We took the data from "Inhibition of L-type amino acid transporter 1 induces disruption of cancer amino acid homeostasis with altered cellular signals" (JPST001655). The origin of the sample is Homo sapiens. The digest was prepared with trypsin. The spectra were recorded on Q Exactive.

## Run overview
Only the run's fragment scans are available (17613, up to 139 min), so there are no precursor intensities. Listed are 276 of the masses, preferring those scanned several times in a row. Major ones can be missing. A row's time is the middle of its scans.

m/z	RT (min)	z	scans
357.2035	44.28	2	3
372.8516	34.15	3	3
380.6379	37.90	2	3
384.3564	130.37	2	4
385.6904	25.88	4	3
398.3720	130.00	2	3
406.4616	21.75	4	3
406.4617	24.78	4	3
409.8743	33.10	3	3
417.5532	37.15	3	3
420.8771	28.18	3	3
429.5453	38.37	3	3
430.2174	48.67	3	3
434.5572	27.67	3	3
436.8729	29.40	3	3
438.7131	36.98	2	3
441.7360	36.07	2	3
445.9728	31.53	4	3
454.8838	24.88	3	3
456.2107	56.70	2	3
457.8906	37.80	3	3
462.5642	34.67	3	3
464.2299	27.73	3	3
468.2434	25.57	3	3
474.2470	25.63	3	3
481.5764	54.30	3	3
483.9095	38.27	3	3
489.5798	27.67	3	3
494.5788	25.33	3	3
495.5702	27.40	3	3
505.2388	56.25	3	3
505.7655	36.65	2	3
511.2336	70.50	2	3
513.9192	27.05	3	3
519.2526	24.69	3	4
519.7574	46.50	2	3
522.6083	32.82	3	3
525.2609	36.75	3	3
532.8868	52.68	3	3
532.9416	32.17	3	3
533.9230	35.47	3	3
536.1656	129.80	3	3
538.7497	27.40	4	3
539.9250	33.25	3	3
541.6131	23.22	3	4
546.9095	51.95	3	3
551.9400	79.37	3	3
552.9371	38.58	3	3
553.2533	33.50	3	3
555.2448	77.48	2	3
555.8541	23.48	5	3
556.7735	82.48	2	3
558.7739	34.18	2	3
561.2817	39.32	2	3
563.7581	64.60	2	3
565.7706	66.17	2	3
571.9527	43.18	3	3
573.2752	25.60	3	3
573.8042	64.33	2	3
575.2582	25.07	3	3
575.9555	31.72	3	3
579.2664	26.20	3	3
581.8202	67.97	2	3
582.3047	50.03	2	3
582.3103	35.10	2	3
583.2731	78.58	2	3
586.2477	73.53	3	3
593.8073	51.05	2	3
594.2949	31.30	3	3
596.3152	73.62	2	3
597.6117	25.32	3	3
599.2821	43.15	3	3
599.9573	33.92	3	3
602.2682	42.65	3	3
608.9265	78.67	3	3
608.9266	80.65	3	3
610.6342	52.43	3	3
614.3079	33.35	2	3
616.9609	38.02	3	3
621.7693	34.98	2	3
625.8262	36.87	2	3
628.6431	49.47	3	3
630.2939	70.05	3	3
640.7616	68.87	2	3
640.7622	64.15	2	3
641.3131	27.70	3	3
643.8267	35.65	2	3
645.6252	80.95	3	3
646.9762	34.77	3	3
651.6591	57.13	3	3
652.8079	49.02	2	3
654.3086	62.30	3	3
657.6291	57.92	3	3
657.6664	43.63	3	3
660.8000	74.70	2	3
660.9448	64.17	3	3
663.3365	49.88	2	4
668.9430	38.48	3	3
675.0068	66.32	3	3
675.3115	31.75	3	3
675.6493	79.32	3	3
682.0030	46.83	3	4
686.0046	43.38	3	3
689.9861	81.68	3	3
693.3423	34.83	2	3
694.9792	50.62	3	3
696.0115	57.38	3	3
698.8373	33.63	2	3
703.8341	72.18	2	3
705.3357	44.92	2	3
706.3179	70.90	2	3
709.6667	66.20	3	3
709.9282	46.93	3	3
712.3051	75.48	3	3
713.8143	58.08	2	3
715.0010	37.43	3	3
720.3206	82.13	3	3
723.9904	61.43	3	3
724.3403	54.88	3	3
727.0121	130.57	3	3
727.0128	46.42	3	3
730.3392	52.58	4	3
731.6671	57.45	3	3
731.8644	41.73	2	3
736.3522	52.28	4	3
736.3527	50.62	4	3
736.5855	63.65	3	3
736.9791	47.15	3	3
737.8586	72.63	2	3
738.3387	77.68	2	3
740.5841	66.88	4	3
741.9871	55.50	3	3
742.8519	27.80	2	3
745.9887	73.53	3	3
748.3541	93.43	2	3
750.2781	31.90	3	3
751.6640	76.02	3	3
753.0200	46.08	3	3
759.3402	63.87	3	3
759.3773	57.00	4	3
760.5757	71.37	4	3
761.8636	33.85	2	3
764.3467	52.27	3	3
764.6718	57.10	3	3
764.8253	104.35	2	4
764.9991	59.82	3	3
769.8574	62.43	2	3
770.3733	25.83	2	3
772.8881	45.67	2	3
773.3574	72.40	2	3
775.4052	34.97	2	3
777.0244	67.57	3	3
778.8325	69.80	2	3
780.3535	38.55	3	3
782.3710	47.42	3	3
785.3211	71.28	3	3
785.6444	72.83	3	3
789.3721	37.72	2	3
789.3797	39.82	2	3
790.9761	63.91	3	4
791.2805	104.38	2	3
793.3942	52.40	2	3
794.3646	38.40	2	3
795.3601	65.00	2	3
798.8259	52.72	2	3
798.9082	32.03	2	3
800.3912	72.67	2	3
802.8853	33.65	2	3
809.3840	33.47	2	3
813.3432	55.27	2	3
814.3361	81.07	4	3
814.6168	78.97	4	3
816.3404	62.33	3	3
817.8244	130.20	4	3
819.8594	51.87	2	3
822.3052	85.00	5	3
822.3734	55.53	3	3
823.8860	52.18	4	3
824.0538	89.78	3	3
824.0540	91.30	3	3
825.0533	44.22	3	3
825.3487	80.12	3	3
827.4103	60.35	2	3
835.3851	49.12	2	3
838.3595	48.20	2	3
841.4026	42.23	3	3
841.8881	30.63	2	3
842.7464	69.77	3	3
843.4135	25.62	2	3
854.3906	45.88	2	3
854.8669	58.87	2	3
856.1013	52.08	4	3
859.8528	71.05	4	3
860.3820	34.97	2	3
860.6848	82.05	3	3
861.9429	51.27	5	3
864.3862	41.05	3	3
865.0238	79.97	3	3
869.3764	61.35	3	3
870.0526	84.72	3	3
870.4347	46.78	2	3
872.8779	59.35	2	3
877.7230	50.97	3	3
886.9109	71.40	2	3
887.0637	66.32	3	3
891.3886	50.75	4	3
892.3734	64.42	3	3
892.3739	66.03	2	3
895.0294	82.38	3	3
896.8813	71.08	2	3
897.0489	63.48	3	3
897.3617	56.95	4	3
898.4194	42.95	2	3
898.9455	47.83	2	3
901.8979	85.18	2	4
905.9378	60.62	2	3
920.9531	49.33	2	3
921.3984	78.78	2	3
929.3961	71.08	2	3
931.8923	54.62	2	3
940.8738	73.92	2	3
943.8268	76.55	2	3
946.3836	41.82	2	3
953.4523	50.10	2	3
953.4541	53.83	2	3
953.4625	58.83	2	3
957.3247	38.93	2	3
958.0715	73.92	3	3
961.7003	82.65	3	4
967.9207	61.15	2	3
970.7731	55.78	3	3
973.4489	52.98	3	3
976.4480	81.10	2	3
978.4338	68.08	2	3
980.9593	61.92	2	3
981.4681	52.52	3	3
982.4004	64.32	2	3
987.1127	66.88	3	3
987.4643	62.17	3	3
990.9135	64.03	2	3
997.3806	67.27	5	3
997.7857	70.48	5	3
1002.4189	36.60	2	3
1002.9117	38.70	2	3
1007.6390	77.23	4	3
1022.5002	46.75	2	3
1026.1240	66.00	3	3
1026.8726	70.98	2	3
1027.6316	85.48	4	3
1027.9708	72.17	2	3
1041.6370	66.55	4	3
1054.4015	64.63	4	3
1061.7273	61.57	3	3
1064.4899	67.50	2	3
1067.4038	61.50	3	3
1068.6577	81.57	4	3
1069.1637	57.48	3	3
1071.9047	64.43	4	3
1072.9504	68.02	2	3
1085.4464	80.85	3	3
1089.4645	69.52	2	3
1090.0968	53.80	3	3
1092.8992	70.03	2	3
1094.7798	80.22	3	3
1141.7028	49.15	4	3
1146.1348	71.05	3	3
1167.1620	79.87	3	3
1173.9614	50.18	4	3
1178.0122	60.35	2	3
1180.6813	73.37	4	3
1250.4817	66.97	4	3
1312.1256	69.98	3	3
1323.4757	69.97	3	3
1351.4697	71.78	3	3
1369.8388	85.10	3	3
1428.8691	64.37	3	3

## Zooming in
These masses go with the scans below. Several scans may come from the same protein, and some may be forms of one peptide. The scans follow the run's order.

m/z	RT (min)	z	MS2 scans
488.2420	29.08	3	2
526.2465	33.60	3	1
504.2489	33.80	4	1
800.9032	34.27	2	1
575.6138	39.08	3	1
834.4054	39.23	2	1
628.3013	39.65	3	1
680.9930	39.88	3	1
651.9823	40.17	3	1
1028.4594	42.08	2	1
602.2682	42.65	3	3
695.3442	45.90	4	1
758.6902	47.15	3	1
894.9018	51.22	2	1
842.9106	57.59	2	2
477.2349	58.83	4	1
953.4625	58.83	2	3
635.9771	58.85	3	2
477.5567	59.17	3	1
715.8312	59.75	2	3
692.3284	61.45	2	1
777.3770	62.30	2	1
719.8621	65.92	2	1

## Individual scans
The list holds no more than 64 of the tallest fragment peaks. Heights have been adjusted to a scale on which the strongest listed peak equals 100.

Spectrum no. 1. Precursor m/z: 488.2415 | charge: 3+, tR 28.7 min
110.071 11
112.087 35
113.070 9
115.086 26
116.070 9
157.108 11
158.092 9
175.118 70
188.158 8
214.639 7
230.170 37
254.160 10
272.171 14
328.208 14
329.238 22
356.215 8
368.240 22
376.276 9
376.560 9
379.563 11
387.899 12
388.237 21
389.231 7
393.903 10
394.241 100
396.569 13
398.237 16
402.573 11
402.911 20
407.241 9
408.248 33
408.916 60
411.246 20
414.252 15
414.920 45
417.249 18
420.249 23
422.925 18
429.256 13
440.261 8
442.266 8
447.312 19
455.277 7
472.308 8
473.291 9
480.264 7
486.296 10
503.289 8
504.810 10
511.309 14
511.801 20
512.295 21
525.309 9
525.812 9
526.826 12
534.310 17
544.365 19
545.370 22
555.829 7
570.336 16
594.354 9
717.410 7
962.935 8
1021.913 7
Assignments: none
Best match: unassigned

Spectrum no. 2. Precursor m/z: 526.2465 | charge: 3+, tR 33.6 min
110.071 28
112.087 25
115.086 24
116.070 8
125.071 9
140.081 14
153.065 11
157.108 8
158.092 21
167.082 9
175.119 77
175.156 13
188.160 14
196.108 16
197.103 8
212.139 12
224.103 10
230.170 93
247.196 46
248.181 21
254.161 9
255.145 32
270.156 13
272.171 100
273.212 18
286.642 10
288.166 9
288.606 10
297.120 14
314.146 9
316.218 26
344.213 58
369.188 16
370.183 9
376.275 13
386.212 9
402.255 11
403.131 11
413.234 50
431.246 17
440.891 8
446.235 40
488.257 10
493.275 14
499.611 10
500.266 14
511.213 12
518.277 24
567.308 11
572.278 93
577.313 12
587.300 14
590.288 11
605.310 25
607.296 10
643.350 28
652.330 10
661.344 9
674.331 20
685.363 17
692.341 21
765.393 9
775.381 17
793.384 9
Assignments:
y1 175.119
y4 446.235
b1 344.213
b2 431.246
b3 518.277
b4 605.310
b5 692.341
b6 793.384
y1-H2O 157.108
y1-NH3 158.092
y6-H3PO4 572.278
y6-H3PO4++ 286.642
y7-H3PO4 685.363
b2-H2O 413.234
b3-H2O 500.266
b4-H2O 587.300
b5-H2O 674.331
b6-H2O 775.381
a1 316.218
a4 577.313
a6 765.393
imm. R-NH3 112.087
cleaved tag 230.170
Best match: [TMT6plex]-NSSSSTIGS[Phospho]PSSR via the M+1 peak - secure, 98%
From: Intermembrane lipid transfer protein VPS13D (VPS13D, Q5THJ4)

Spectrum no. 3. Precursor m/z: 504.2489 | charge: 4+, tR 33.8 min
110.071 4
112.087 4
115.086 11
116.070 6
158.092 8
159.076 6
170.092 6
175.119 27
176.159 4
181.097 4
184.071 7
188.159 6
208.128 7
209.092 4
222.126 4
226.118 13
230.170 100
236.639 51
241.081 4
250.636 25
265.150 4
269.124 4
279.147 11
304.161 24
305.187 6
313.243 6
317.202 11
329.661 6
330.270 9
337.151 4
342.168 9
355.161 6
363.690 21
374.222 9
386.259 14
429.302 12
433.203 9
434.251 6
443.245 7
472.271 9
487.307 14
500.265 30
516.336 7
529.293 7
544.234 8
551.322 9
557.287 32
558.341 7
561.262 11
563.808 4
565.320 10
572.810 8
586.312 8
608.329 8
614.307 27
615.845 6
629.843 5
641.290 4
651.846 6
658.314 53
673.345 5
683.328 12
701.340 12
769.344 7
Assignments:
y1 175.119
y2 304.161
y3 433.203
y4 561.262
y5 658.314
y5++ 329.661
y7++ 572.810
y8++ 608.329
y9++ 651.846
b1 317.202
b2 374.222
b9++ 614.307
y1-NH3 158.092
y4-NH3 544.234
y5-NH3 641.290
y6-H2O 769.344
y7-H2O++ 563.808
b3-H3PO4 443.245
b4-H3PO4 500.265
b5-H3PO4 557.287
b7-H3PO4 701.340
b9-H3PO4++ 565.320
b10-H3PO4++ 629.843
internal SA 159.076
internal PQ 226.118
internal EPQ-H2O 337.151
internal EPQ 355.161
internal AK[TMT6plex] 429.302
internal K[TMT6plex]E 487.307
internal SAK[TMT6plex] 516.336
internal AK[TMT6plex]E 558.341
imm. R-NH3 112.087
cleaved tag 230.170
Best match: [TMT6plex]-SGS[Phospho]GGGSAK[TMT6plex]EPQEER - secure, 98%
From: Serine/threonine-protein kinase WNK1 (WNK1, Q9H4A3)

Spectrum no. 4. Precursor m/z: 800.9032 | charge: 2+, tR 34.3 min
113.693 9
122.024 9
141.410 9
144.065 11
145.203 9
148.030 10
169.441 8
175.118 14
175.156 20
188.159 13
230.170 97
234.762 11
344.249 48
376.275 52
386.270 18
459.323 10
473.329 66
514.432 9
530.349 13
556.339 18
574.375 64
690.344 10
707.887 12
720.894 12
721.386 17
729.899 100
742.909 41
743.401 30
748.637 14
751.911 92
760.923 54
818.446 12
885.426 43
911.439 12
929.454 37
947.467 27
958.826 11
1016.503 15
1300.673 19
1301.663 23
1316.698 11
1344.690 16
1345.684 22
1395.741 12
Assignments:
y1 376.275
y2 473.329
y3 574.375
y5 818.446
b1 386.270
y7-H3PO4 1016.503
b3-H3PO4 556.339
b6-H3PO4 929.454
a2 459.323
precursor-H3PO4++ 751.911
cleaved tag 230.170
Best match: [TMT6plex]-RTS[Phospho]EEDTPK[TMT6plex] - favoured, 75%; [TMT6plex]-RT[Phospho]SEEDTPK[TMT6plex] - outside chance, 20%
From: Inhibitor of growth protein 5 (ING5, Q8WYH8)

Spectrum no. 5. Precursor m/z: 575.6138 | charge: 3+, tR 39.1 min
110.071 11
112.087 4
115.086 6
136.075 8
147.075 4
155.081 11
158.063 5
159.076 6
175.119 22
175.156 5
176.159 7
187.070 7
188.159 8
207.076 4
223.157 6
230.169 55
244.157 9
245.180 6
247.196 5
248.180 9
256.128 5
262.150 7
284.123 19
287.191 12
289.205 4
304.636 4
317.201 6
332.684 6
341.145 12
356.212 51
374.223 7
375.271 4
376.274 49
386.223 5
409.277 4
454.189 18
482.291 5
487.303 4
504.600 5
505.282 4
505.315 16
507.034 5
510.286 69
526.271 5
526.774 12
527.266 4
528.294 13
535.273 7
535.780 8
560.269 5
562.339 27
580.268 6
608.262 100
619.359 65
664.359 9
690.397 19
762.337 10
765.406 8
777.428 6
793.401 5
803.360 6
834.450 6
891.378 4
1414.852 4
Assignments:
y1 376.274
y2 505.315
y3 562.339
y4 619.359
y5 690.397
y6 777.428
y7 834.450
b1 287.191
b2 454.189
b4 608.262
b6 762.337
b7 891.378
y2-H2O 487.303
y2-H2O++ 244.157
b2-H3PO4 356.212
b4-H3PO4 510.286
b6-H3PO4 664.359
b7-H3PO4 793.401
a4 580.268
internal PG 155.081
internal SA 159.076
internal GE 187.070
internal PGE 284.123
internal GPGE 341.145
cleaved tag 230.169
Best match: [TMT6plex]-GS[Phospho]PGPGEGSAGGEK[TMT6plex] - secure, 99%
From: Transcription intermediary factor 1-beta (TRIM28, Q13263)

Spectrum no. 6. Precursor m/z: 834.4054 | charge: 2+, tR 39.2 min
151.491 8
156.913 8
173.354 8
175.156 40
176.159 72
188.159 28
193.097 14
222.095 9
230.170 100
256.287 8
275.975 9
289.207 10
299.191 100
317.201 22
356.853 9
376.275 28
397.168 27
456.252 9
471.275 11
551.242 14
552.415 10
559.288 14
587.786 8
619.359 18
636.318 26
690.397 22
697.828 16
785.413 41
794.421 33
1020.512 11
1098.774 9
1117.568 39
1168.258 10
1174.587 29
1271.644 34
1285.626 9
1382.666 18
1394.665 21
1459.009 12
Compared with scan 5, the neutral mass is about 57.02 Da lighter. The peaks in common include that scan's y1, y4 and y5. Moved by the same mass: scan 5's b2 to 397.168 (b1 here), b4 to 551.242 (b3 here).
Assignments:
y1 376.275
y4 619.359
y5 690.397
y9 1020.512
y10 1117.568
y10++ 559.288
y11 1174.587
y12 1271.644
y12++ 636.318
b1 397.168
b3 551.242
precursor-H3PO4++ 785.413
cleaved tag 230.170
Best match: [TMT6plex]-S[Phospho]PGPGEGSAGGEK[TMT6plex] - secure, 99%
From: Transcription intermediary factor 1-beta (TRIM28, Q13263)

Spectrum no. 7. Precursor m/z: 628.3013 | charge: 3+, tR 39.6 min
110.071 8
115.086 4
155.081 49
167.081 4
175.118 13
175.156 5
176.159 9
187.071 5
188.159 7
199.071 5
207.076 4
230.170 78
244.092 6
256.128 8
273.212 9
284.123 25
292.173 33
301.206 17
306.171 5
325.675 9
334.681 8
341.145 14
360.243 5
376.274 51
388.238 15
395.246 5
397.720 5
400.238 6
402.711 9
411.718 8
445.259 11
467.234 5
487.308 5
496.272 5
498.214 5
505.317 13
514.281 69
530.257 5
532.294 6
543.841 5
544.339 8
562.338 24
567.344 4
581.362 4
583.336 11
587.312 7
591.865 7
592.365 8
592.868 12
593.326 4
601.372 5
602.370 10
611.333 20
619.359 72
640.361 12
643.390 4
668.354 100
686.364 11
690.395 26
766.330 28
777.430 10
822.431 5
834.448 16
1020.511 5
Relative to scan 5, this peptide measures about 158.06 Da heavier. Recurring here: scan 5's y1, y2, y3, y4, y5, y6 and y7. Moved by the same mass: that scan's b1 to 445.259 (b3 here), b4 to 766.330 (b6 here).
Assignments:
y1 376.274
y2 505.317
y3 562.338
y4 619.359
y5 690.395
y6 777.430
y7 834.448
y9 1020.511
b1 301.206
b2 388.238
b3 445.259
b6 766.330
y2-H2O 487.308
b4-H3PO4 514.281
b5-H3PO4 611.333
b6-H3PO4 668.354
b8-H3PO4 822.431
a1 273.212
a2 360.243
internal PG 155.081
internal GE 187.071
internal GEG 244.092
internal PGE 284.123
internal GPGE 341.145
cleaved tag 230.170
Best match: [TMT6plex]-ASGS[Phospho]PGPGEGSAGGEK[TMT6plex] - secure, 99%
From: Transcription intermediary factor 1-beta (TRIM28, Q13263)

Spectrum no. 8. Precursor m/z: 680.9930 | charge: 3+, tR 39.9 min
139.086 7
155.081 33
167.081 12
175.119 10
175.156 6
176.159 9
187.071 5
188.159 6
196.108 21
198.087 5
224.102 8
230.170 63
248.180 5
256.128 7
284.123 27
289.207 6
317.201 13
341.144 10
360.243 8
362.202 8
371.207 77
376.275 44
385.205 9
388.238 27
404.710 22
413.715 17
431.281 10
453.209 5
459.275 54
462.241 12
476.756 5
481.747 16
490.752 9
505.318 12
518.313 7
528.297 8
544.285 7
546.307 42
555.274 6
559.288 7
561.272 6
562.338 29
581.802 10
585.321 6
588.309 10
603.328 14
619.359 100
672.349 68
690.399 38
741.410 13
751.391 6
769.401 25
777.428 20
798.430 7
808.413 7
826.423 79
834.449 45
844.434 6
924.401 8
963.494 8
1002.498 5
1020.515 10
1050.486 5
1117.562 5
Against scan 7, the neutral mass is about 158.08 Da heavier. Shared peaks include that scan's y1, y2, y3, y4, y5, y6, y7 and y9. Shifted by that mass: scan 7's b1 to 459.275 (b3 here), b2 to 546.307 (b4 here), b3 to 603.328 (b5 here), b6 to 924.401 (b8 here).
Assignments:
y1 376.275
y2 505.318
y3 562.338
y4 619.359
y5 690.399
y6 777.428
y7 834.449
y8 963.494
y9 1020.515
y10 1117.562
y10++ 559.288
b1 317.201
b2 388.238
b3 459.275
b4 546.307
b5 603.328
b8 924.401
y9-H2O 1002.498
b4-H2O 528.297
b5-H2O 585.321
b6-H3PO4 672.349
b7-H3PO4 769.401
b8-H3PO4 826.423
a1 289.207
a2 360.243
a3 431.281
a4 518.313
internal PG 155.081
internal GE 187.071
internal PGE 284.123
internal GPGE 341.144
cleaved tag 230.170
Best match: [TMT6plex]-SAASGS[Phospho]PGPGEGSAGGEK[TMT6plex] - secure, 99%
From: Transcription intermediary factor 1-beta (TRIM28, Q13263)

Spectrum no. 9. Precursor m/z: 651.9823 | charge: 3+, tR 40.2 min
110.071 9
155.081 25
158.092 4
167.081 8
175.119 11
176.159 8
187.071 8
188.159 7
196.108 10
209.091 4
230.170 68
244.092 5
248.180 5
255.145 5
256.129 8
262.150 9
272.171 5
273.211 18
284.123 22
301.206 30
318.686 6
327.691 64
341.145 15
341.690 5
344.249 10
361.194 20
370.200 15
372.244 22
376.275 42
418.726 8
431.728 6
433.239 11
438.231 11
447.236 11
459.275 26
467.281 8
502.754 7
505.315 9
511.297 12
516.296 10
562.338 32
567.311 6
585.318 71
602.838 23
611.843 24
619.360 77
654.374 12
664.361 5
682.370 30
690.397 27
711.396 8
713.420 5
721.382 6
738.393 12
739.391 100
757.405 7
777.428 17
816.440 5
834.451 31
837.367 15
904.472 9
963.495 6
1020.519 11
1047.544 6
Relative to scan 7, the neutral mass is about 71.04 Da heavier. Recurring here: that scan's y1, y2, y3, y4, y5, y6, y7 and y9. Moved by the same mass: that scan's b2 to 459.275 (b3 here), b3 to 516.296 (b4 here), b6 to 837.367 (b7 here).
Assignments:
y1 376.275
y2 505.315
y3 562.338
y4 619.360
y5 690.397
y6 777.428
y7 834.451
y8 963.495
y9 1020.519
b1 301.206
b2 372.244
b3 459.275
b4 516.296
b7 837.367
y7-H2O 816.440
b5-H3PO4 585.318
b6-H3PO4 682.370
b7-H3PO4 739.391
a1 273.211
a2 344.249
internal PG 155.081
internal GE 187.071
internal GEG 244.092
internal PGE 284.123
internal GPGE 341.145
cleaved tag 230.170
Best match: [TMT6plex]-AASGS[Phospho]PGPGEGSAGGEK[TMT6plex] - secure, 99%
From: Transcription intermediary factor 1-beta (TRIM28, Q13263)

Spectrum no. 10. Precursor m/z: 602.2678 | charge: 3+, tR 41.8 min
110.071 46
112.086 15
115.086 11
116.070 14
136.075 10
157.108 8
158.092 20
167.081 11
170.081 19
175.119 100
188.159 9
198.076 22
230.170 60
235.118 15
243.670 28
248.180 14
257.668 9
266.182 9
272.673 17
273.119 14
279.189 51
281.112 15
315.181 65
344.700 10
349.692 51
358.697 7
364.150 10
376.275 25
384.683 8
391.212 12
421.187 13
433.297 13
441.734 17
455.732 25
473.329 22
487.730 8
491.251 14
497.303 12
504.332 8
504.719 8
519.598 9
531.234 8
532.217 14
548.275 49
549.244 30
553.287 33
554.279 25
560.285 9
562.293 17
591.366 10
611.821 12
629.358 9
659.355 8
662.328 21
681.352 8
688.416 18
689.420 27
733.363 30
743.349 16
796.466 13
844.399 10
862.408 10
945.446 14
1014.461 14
Assignments:
y1 175.119
y3 421.187
y4 549.244
y5 662.328
y6 733.363
y7 862.408
b2++ 257.668
b3 629.358
b3++ 315.181
y1-H2O 157.108
y1-NH3 158.092
y2-NH3 273.119
y4-H2O 531.234
y4-NH3 532.217
y7-H2O 844.399
y8-CH4SO 945.446
b2-NH3 497.303
b4-H3PO4++ 349.692
b6-H3PO4++ 487.730
imm. R-NH3 112.086
cleaved tag 230.170
Best match: [TMT6plex]-RQDS[Phospho]M[Oxidation]EALQMDR - secure, 99%
From: TRAF3-interacting protein 1 (TRAF3IP1, Q8TDR0)

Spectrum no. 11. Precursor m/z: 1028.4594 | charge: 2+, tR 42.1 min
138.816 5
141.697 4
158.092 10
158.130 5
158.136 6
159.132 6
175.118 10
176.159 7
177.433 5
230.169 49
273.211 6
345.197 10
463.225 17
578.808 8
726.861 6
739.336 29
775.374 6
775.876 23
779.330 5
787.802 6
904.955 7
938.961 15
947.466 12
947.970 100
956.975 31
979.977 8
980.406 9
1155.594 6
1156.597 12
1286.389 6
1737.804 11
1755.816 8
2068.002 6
Assignments:
y1 175.118
y5 463.225
y7 739.336
b1 345.197
y1-NH3 158.092
y10-H3PO4 980.406
cleaved tag 230.169
Best match: [TMT6plex]-DK[TMT6plex]M[Oxidation]EGS[Phospho]DFESSGGR - probable, 90%
From: Inhibitor of growth protein 5 (ING5, Q8WYH8)

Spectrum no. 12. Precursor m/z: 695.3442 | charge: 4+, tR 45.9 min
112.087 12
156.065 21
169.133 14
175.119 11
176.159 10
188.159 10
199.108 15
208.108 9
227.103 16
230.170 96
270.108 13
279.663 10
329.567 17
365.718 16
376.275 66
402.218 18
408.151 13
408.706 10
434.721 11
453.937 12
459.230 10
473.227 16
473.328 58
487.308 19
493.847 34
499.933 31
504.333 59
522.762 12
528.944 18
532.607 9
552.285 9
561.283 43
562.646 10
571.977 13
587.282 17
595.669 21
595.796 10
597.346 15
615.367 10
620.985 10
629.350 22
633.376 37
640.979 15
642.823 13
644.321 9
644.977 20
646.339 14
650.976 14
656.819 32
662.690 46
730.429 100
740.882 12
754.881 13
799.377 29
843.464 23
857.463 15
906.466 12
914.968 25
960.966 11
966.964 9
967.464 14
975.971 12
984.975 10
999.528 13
Assignments:
y1 376.275
y2 504.333
y3 633.376
y4 730.429
y4++ 365.718
y7 999.528
b2 402.218
b3++ 279.663
b5++ 408.706
b6++ 473.227
b7++ 522.762
b8++ 587.282
y2-NH3 487.308
y3-H2O 615.367
b5-NH3 799.377
b9-NH3++ 656.819
b11-NH3++ 754.881
b16-H3PO4++ 975.971
internal PGD 270.108
imm. R-NH3 112.087
cleaved tag 230.170
Best match: [TMT6plex]-GDREEEVERPVSS[Phospho]PGDPEQK[TMT6plex] - favoured, 70%; [TMT6plex]-GDREEEVERPVS[Phospho]SPGDPEQK[TMT6plex] - outside chance, 15%
From: Zinc finger ZZ-type and EF-hand domain-containing protein 1 (ZZEF1, O43149)

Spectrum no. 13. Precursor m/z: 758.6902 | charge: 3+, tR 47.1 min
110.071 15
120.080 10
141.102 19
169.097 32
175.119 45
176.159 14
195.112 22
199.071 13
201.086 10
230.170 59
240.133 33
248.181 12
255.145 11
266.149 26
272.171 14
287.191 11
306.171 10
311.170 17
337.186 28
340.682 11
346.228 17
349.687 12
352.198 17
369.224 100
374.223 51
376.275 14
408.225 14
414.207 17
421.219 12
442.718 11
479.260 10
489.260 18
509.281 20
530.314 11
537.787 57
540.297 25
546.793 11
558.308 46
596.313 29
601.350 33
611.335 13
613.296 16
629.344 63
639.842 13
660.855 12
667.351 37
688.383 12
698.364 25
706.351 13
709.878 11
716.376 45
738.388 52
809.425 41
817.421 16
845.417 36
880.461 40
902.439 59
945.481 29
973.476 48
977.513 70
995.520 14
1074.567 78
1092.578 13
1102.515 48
Assignments:
y1 175.119
b1 287.191
b5 601.350
b6 716.376
b7 817.421
b6-H2O 698.364
a6 688.383
imm. F 120.080
cleaved tag 230.170
Best match: [TMT6plex]-GTGGVDTAAVGGVFDVS[Phospho]NADR - probable, 85%
From: Creatine kinase B-type (CKB, P12277)

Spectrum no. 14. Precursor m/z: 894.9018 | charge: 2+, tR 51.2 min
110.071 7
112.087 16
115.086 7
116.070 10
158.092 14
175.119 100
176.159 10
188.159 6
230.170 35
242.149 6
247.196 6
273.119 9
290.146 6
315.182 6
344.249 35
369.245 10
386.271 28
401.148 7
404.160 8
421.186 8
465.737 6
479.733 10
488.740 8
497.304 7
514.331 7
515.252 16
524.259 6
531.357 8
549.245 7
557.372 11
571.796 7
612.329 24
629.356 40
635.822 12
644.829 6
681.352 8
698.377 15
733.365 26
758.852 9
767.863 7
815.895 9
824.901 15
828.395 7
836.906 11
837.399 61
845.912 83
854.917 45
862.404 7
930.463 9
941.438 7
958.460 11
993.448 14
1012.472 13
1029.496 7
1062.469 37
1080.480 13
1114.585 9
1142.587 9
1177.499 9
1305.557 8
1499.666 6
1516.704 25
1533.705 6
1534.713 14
Against scan 10, the neutral mass is about 15.99 Da lighter. Recurring here: scan 10's b3, y1, y3, y4, y6 and y7.
Assignments:
y1 175.119
y2 290.146
y3 421.186
y4 549.245
y6 733.365
y7 862.404
y8 993.448
b1 386.271
b2 514.331
b3 629.356
b10 1499.666
y1-NH3 158.092
y2-NH3 273.119
y3-NH3 404.160
y9-H3PO4 1062.469
y10-H3PO4 1177.499
y11-H3PO4 1305.557
b2-NH3 497.304
b3-NH3 612.329
b4-H3PO4 698.377
b6-H3PO4 958.460
b6-H3PO4++ 479.733
b7-H3PO4 1029.496
b7-H3PO4++ 515.252
b8-H3PO4 1142.587
b8-H3PO4++ 571.796
b9-H3PO4++ 635.822
b11-H3PO4 1516.704
b11-H3PO4++ 758.852
precursor-H3PO4++ 845.912
internal LQ 242.149
imm. R-NH3 112.087
cleaved tag 230.170
Best match: [TMT6plex]-RQDS[Phospho]MEALQMDR - secure, 99%
From: TRAF3-interacting protein 1 (TRAF3IP1, Q8TDR0)

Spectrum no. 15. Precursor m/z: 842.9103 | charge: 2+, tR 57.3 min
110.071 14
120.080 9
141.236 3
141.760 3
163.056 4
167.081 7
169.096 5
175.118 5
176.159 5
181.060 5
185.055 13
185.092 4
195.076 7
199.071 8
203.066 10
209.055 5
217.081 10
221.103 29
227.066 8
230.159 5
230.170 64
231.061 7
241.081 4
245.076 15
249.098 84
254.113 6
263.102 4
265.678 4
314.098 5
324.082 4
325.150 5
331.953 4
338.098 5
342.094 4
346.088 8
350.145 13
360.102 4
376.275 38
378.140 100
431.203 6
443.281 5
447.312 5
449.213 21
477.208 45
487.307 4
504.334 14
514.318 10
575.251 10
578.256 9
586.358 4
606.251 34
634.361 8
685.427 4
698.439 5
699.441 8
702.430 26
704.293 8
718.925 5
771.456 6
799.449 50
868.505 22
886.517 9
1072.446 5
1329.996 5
Assignments: none
Best match: unknown

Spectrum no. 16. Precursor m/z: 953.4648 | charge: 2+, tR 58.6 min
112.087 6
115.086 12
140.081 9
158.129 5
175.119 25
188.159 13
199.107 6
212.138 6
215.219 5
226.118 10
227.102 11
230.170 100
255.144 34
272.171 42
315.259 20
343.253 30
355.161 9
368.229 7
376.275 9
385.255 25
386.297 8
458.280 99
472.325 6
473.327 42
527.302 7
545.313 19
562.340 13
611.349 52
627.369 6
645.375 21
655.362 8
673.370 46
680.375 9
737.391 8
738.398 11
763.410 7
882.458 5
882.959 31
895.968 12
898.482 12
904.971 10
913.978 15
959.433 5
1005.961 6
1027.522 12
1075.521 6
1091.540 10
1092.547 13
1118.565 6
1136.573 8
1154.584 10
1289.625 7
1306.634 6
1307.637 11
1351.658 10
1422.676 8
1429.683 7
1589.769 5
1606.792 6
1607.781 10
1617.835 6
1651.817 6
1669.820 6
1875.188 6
Assignments:
y1 175.119
y2 272.171
y3 385.255
y5 611.349
b1 343.253
b2 458.280
b3 545.313
b4 673.370
b6 898.482
b7 1027.522
y2-NH3 255.144
y3-NH3 368.229
y6-H3PO4 680.375
b3-H2O 527.302
b4-H2O 655.362
a1 315.259
a4 645.375
internal PE-CO 199.107
internal QP 226.118
internal PE 227.102
internal PQE 355.161
imm. R-NH3 112.087
cleaved tag 230.170
Best match: [TMT6plex]-LDSQPQETS[Phospho]PELPR - probable, 95%
From: TRAF-type zinc finger domain-containing protein 1 (TRAFD1, O14545)

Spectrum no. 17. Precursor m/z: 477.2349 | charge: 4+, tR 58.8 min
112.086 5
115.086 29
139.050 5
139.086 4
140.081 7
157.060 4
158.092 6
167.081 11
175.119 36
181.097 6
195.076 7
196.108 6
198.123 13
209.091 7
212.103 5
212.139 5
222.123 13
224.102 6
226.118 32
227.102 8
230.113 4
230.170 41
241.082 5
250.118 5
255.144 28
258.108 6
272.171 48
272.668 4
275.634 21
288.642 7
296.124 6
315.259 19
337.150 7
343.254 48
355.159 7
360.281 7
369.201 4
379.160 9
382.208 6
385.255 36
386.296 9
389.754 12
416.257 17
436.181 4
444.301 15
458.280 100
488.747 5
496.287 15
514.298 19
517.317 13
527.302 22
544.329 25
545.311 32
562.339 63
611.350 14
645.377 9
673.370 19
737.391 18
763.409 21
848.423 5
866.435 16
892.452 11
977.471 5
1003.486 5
Same neutral mass as scan 16, in a different charge state and at about the same time. Shared peaks include scan 16's b1, b2, b3, b4, y1, y2, y3 and y5.
Assignments:
y1 175.119
y2 272.171
y3 385.255
y4 514.298
y5 611.350
b1 343.254
b2 458.280
b3 545.311
b4 673.370
y1-NH3 158.092
y2-NH3 255.144
y4-H2O 496.287
b3-H2O 527.302
a1 315.259
a3 517.317
a4 645.377
internal QP-CO 198.123
internal PE-H2O 209.091
internal QP 226.118
internal PE 227.102
internal QE-CO 230.113
internal QE 258.108
internal PQE-H2O 337.150
internal PQE 355.159
imm. R-NH3 112.086
cleaved tag 230.170
Best match: [TMT6plex]-LDSQPQETS[Phospho]PELPR - favoured, 80%; [TMT6plex]-LDSQPQET[Phospho]SPELPR - outside chance, 20%
From: TRAF-type zinc finger domain-containing protein 1 (TRAFD1, O14545)

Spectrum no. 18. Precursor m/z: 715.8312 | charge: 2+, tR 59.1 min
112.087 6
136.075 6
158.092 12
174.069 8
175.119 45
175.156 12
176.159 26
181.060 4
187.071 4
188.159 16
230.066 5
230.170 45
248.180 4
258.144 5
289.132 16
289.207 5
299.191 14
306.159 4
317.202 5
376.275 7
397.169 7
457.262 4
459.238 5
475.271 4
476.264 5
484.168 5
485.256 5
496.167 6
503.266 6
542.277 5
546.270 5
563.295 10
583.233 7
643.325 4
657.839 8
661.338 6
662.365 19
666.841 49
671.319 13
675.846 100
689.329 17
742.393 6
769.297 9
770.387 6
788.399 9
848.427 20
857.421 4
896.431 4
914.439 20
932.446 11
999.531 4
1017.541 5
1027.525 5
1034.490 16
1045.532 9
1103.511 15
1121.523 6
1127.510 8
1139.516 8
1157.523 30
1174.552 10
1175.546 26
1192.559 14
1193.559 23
Assignments:
y1 175.119
y2 306.159
y4 476.264
y5 563.295
y6 662.365
y8 848.427
y10 1034.490
b1 397.169
b3 583.233
b5 769.297
y1-NH3 158.092
y2-NH3 289.132
y4-NH3 459.238
y5-NH3 546.270
b3-H3PO4 485.256
b4-H3PO4 542.277
b5-H3PO4 671.319
b6-H3PO4 770.387
b7-H3PO4 857.421
b8-H3PO4 914.439
b9-H3PO4 1027.525
precursor-H3PO4++ 666.841
internal SGL 258.144
imm. R-NH3 112.087
cleaved tag 230.170
Best match: [TMT6plex]-S[Phospho]GEGEVSGLMR - secure, 99%
From: Transcription intermediary factor 1-beta (TRIM28, Q13263)

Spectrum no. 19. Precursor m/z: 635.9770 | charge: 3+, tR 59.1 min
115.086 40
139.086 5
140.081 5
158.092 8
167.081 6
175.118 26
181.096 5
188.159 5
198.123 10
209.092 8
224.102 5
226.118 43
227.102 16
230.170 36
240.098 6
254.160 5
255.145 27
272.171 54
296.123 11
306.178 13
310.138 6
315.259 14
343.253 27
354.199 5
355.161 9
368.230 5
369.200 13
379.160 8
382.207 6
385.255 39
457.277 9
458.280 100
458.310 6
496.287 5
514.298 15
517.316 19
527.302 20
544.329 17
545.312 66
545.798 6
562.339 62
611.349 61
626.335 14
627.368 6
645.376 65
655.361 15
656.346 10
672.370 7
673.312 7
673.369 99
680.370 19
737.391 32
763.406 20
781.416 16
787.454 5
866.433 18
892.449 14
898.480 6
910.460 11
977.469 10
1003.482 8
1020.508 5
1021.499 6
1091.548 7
Same neutral mass as scan 16, in a different charge state. The peaks in common include scan 16's b2, b3, b4, b6, y1, y2, y3 and y5.
Assignments:
y1 175.118
y2 272.171
y3 385.255
y4 514.298
y5 611.349
y5++ 306.178
b1 343.253
b2 458.280
b3 545.312
b4 673.369
b6 898.480
y1-NH3 158.092
y2-H2O 254.160
y2-NH3 255.145
y3-NH3 368.230
y4-H2O 496.287
y6-H3PO4 680.370
y7-H3PO4 781.416
y8-H3PO4 910.460
b3-H2O 527.302
b4-H2O 655.361
b4-NH3 656.346
a1 315.259
a3 517.316
a4 645.376
internal QP-CO 198.123
internal PE-H2O 209.092
internal QP 226.118
internal PE 227.102
internal PQE 355.161
cleaved tag 230.170
Best match: [TMT6plex]-LDSQPQETS[Phospho]PELPR - probable, 95%
From: TRAF-type zinc finger domain-containing protein 1 (TRAFD1, O14545)

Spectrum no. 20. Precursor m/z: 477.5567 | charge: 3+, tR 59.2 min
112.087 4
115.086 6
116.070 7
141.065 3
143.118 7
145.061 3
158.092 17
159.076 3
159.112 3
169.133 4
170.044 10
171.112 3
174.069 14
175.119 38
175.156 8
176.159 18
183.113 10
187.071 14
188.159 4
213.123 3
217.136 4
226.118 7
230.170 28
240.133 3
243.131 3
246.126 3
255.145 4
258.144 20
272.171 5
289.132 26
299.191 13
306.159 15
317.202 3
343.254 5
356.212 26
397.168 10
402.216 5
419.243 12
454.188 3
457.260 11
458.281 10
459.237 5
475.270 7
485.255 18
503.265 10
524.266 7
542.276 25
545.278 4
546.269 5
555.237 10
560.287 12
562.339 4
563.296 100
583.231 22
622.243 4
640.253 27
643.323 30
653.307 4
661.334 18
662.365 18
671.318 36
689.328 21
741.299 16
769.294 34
The same neutral mass as scan 18, at another charge and at about the same time. Shared peaks include that scan's b1, b3, b5, y1, y2, y5 and y6.
Assignments:
y1 175.119
y2 306.159
y3 419.243
y5 563.296
y6 662.365
b1 397.168
b2 454.188
b3 583.231
b4 640.253
b5 769.294
y1-NH3 158.092
y2-NH3 289.132
y3-NH3 402.216
y4-NH3 459.237
y5-NH3 546.269
b2-H3PO4 356.212
b3-H3PO4 485.255
b4-H3PO4 542.276
b4-H2O 622.243
b5-H3PO4 671.318
a3 555.237
a5 741.299
internal GL-CO 143.118
internal SG 145.061
internal GE-CO 159.076
internal GL 171.112
internal GE 187.071
internal SGL-H2O 240.133
internal SGL 258.144
imm. R-NH3 112.087
cleaved tag 230.170
Best match: [TMT6plex]-S[Phospho]GEGEVSGLMR - secure, 99%
From: Transcription intermediary factor 1-beta (TRIM28, Q13263)

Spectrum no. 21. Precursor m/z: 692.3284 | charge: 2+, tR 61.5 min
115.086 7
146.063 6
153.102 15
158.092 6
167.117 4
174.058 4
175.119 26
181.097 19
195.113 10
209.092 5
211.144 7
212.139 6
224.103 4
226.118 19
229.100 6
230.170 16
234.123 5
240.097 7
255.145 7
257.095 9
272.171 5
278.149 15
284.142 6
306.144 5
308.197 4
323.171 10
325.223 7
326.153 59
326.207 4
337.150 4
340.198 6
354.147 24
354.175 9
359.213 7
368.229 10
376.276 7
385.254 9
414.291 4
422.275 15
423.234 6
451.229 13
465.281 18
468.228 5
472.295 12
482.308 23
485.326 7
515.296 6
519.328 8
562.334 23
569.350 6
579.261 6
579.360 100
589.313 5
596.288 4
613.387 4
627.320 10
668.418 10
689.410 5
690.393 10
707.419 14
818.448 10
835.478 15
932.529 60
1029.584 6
Assignments:
y1 175.119
y3 385.254
y4 482.308
y5 579.360
y6 707.419
y7 835.478
y8 932.529
y9 1029.584
y9++ 515.296
b1 174.058
y1-NH3 158.092
y3-NH3 368.229
y4-NH3 465.281
y5-NH3 562.334
y6-NH3 690.393
y7-NH3 818.448
b2-H3PO4 257.095
b3-H3PO4 354.147
b5-H3PO4 579.261
a1 146.063
internal PP-CO 167.117
internal PP 195.113
internal PL 211.144
internal PQ 226.118
internal PPL 308.197
internal PPQ 323.171
internal PQQ 354.175
internal PPQQ 451.229
Best match: [Acetyl]-MT[Phospho]PPQQPPPLR - secure, 99%
From: Putative E3 ubiquitin-protein ligase UNKL (UNKL, Q9H9P5)

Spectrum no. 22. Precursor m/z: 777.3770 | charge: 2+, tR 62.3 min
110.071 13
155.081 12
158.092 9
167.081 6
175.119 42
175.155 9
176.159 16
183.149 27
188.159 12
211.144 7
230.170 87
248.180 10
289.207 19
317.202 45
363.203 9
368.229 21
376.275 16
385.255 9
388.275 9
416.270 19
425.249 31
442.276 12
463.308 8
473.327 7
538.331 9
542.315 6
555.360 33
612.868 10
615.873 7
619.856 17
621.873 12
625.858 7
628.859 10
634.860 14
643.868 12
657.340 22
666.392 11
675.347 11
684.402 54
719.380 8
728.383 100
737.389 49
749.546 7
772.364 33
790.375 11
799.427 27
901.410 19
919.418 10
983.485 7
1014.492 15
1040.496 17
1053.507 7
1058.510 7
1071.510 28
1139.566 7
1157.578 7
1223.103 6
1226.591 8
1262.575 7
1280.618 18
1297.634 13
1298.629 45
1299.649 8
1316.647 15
Assignments:
y1 175.119
y3 385.255
y4 442.276
y5 555.360
y6 684.402
y7 799.427
b1 317.202
b2 416.270
y1-NH3 158.092
y3-NH3 368.229
y4-NH3 425.249
y5-NH3 538.331
y6-H2O 666.392
y9-H3PO4 983.485
y10-H3PO4 1040.496
y11-H3PO4 1139.566
b4-H3PO4 542.315
b5-H3PO4 657.340
b6-H3PO4 772.364
b7-H3PO4 901.410
b8-H3PO4 1014.492
b9-H3PO4 1071.510
a1 289.207
a2 388.275
precursor-H3PO4++ 728.383
internal GP 155.081
internal PI-CO 183.149
internal PI 211.144
cleaved tag 230.170
Best match: [TMT6plex]-SVGS[Phospho]DDELGPIR - secure, 99%
From: Rho GTPase-activating protein 35 (ARHGAP35, Q9NRY4)

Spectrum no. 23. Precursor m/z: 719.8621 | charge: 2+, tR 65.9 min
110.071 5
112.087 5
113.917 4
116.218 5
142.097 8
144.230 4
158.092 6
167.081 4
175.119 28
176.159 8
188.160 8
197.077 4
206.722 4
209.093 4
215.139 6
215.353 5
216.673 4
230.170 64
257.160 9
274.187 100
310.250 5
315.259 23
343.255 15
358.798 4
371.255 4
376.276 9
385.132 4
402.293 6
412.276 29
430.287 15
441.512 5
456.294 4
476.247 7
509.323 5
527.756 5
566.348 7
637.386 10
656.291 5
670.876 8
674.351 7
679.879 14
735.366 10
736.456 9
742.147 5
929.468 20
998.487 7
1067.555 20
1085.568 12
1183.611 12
Assignments:
y1 175.119
y2 274.187
y4 476.247
y9 929.468
b1 343.255
b5 735.366
y1-NH3 158.092
y2-NH3 257.160
y10-H3PO4 998.487
b2-H3PO4 412.276
b3-H3PO4 509.323
b4-H3PO4 566.348
b5-H3PO4 637.386
b6-H3PO4 736.456
b9-H3PO4 1067.555
a1 315.259
precursor-H3PO4++ 670.876
imm. R-NH3 112.087
cleaved tag 230.170
Best match: [TMT6plex]-LS[Phospho]PGAVESDVR - secure, 99%
From: Coatomer subunit alpha (COPA, P53621)

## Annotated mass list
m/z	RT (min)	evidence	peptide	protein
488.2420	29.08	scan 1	not assigned	-
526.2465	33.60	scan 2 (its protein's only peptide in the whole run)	[TMT6plex]-NSSSSTIGS[Phospho]PSSR via the M+1 peak	VPS13D (rests on one peptide)
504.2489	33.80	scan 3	[TMT6plex]-SGS[Phospho]GGGSAK[TMT6plex]EPQEER	WNK1
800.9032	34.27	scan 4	[TMT6plex]-RTS[Phospho]EEDTPK[TMT6plex] (site uncertain)	ING5
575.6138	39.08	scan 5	[TMT6plex]-GS[Phospho]PGPGEGSAGGEK[TMT6plex]	TRIM28
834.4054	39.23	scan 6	[TMT6plex]-S[Phospho]PGPGEGSAGGEK[TMT6plex]	TRIM28
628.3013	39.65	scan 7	[TMT6plex]-ASGS[Phospho]PGPGEGSAGGEK[TMT6plex]	TRIM28
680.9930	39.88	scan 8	[TMT6plex]-SAASGS[Phospho]PGPGEGSAGGEK[TMT6plex]	TRIM28
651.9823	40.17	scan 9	[TMT6plex]-AASGS[Phospho]PGPGEGSAGGEK[TMT6plex]	TRIM28
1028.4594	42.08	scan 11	[TMT6plex]-DK[TMT6plex]M[Oxidation]EGS[Phospho]DFESSGGR	ING5
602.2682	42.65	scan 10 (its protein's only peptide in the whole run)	[TMT6plex]-RQDS[Phospho]M[Oxidation]EALQMDR	TRAF3IP1 (rests on one peptide)
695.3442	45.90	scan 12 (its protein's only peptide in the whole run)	[TMT6plex]-GDREEEVERPVSS[Phospho]PGDPEQK[TMT6plex] (site uncertain)	ZZEF1 (rests on one peptide)
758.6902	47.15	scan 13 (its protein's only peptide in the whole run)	[TMT6plex]-GTGGVDTAAVGGVFDVS[Phospho]NADR	CKB (rests on one peptide)
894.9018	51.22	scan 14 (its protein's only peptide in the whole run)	[TMT6plex]-RQDS[Phospho]MEALQMDR	TRAF3IP1 (rests on one peptide)
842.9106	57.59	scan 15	not assigned	-
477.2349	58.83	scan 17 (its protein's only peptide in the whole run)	[TMT6plex]-LDSQPQETS[Phospho]PELPR (site uncertain)	TRAFD1 (rests on one peptide)
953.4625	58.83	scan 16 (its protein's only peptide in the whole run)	[TMT6plex]-LDSQPQETS[Phospho]PELPR	TRAFD1 (rests on one peptide)
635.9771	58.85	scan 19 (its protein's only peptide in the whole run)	[TMT6plex]-LDSQPQETS[Phospho]PELPR	TRAFD1 (rests on one peptide)
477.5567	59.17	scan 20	[TMT6plex]-S[Phospho]GEGEVSGLMR	TRIM28
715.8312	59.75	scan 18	[TMT6plex]-S[Phospho]GEGEVSGLMR	TRIM28
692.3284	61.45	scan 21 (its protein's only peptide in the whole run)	[Acetyl]-MT[Phospho]PPQQPPPLR	UNKL (rests on one peptide)
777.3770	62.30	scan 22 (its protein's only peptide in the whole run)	[TMT6plex]-SVGS[Phospho]DDELGPIR	ARHGAP35 (rests on one peptide)
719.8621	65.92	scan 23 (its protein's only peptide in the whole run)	[TMT6plex]-LS[Phospho]PGAVESDVR	COPA (rests on one peptide)

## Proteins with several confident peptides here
- Scans 4 and 11: 2 peptides of Inhibitor of growth protein 5 (ING5, Q8WYH8). These scans cover residues 113-126 and 146-154 of its 240 residues.
- Scans 5, 6, 7, 8, 9, 18 and 20: 6 peptides of Transcription intermediary factor 1-beta (TRIM28, Q13263). These scans cover residues 14-31 and 473-483 of its 835 residues.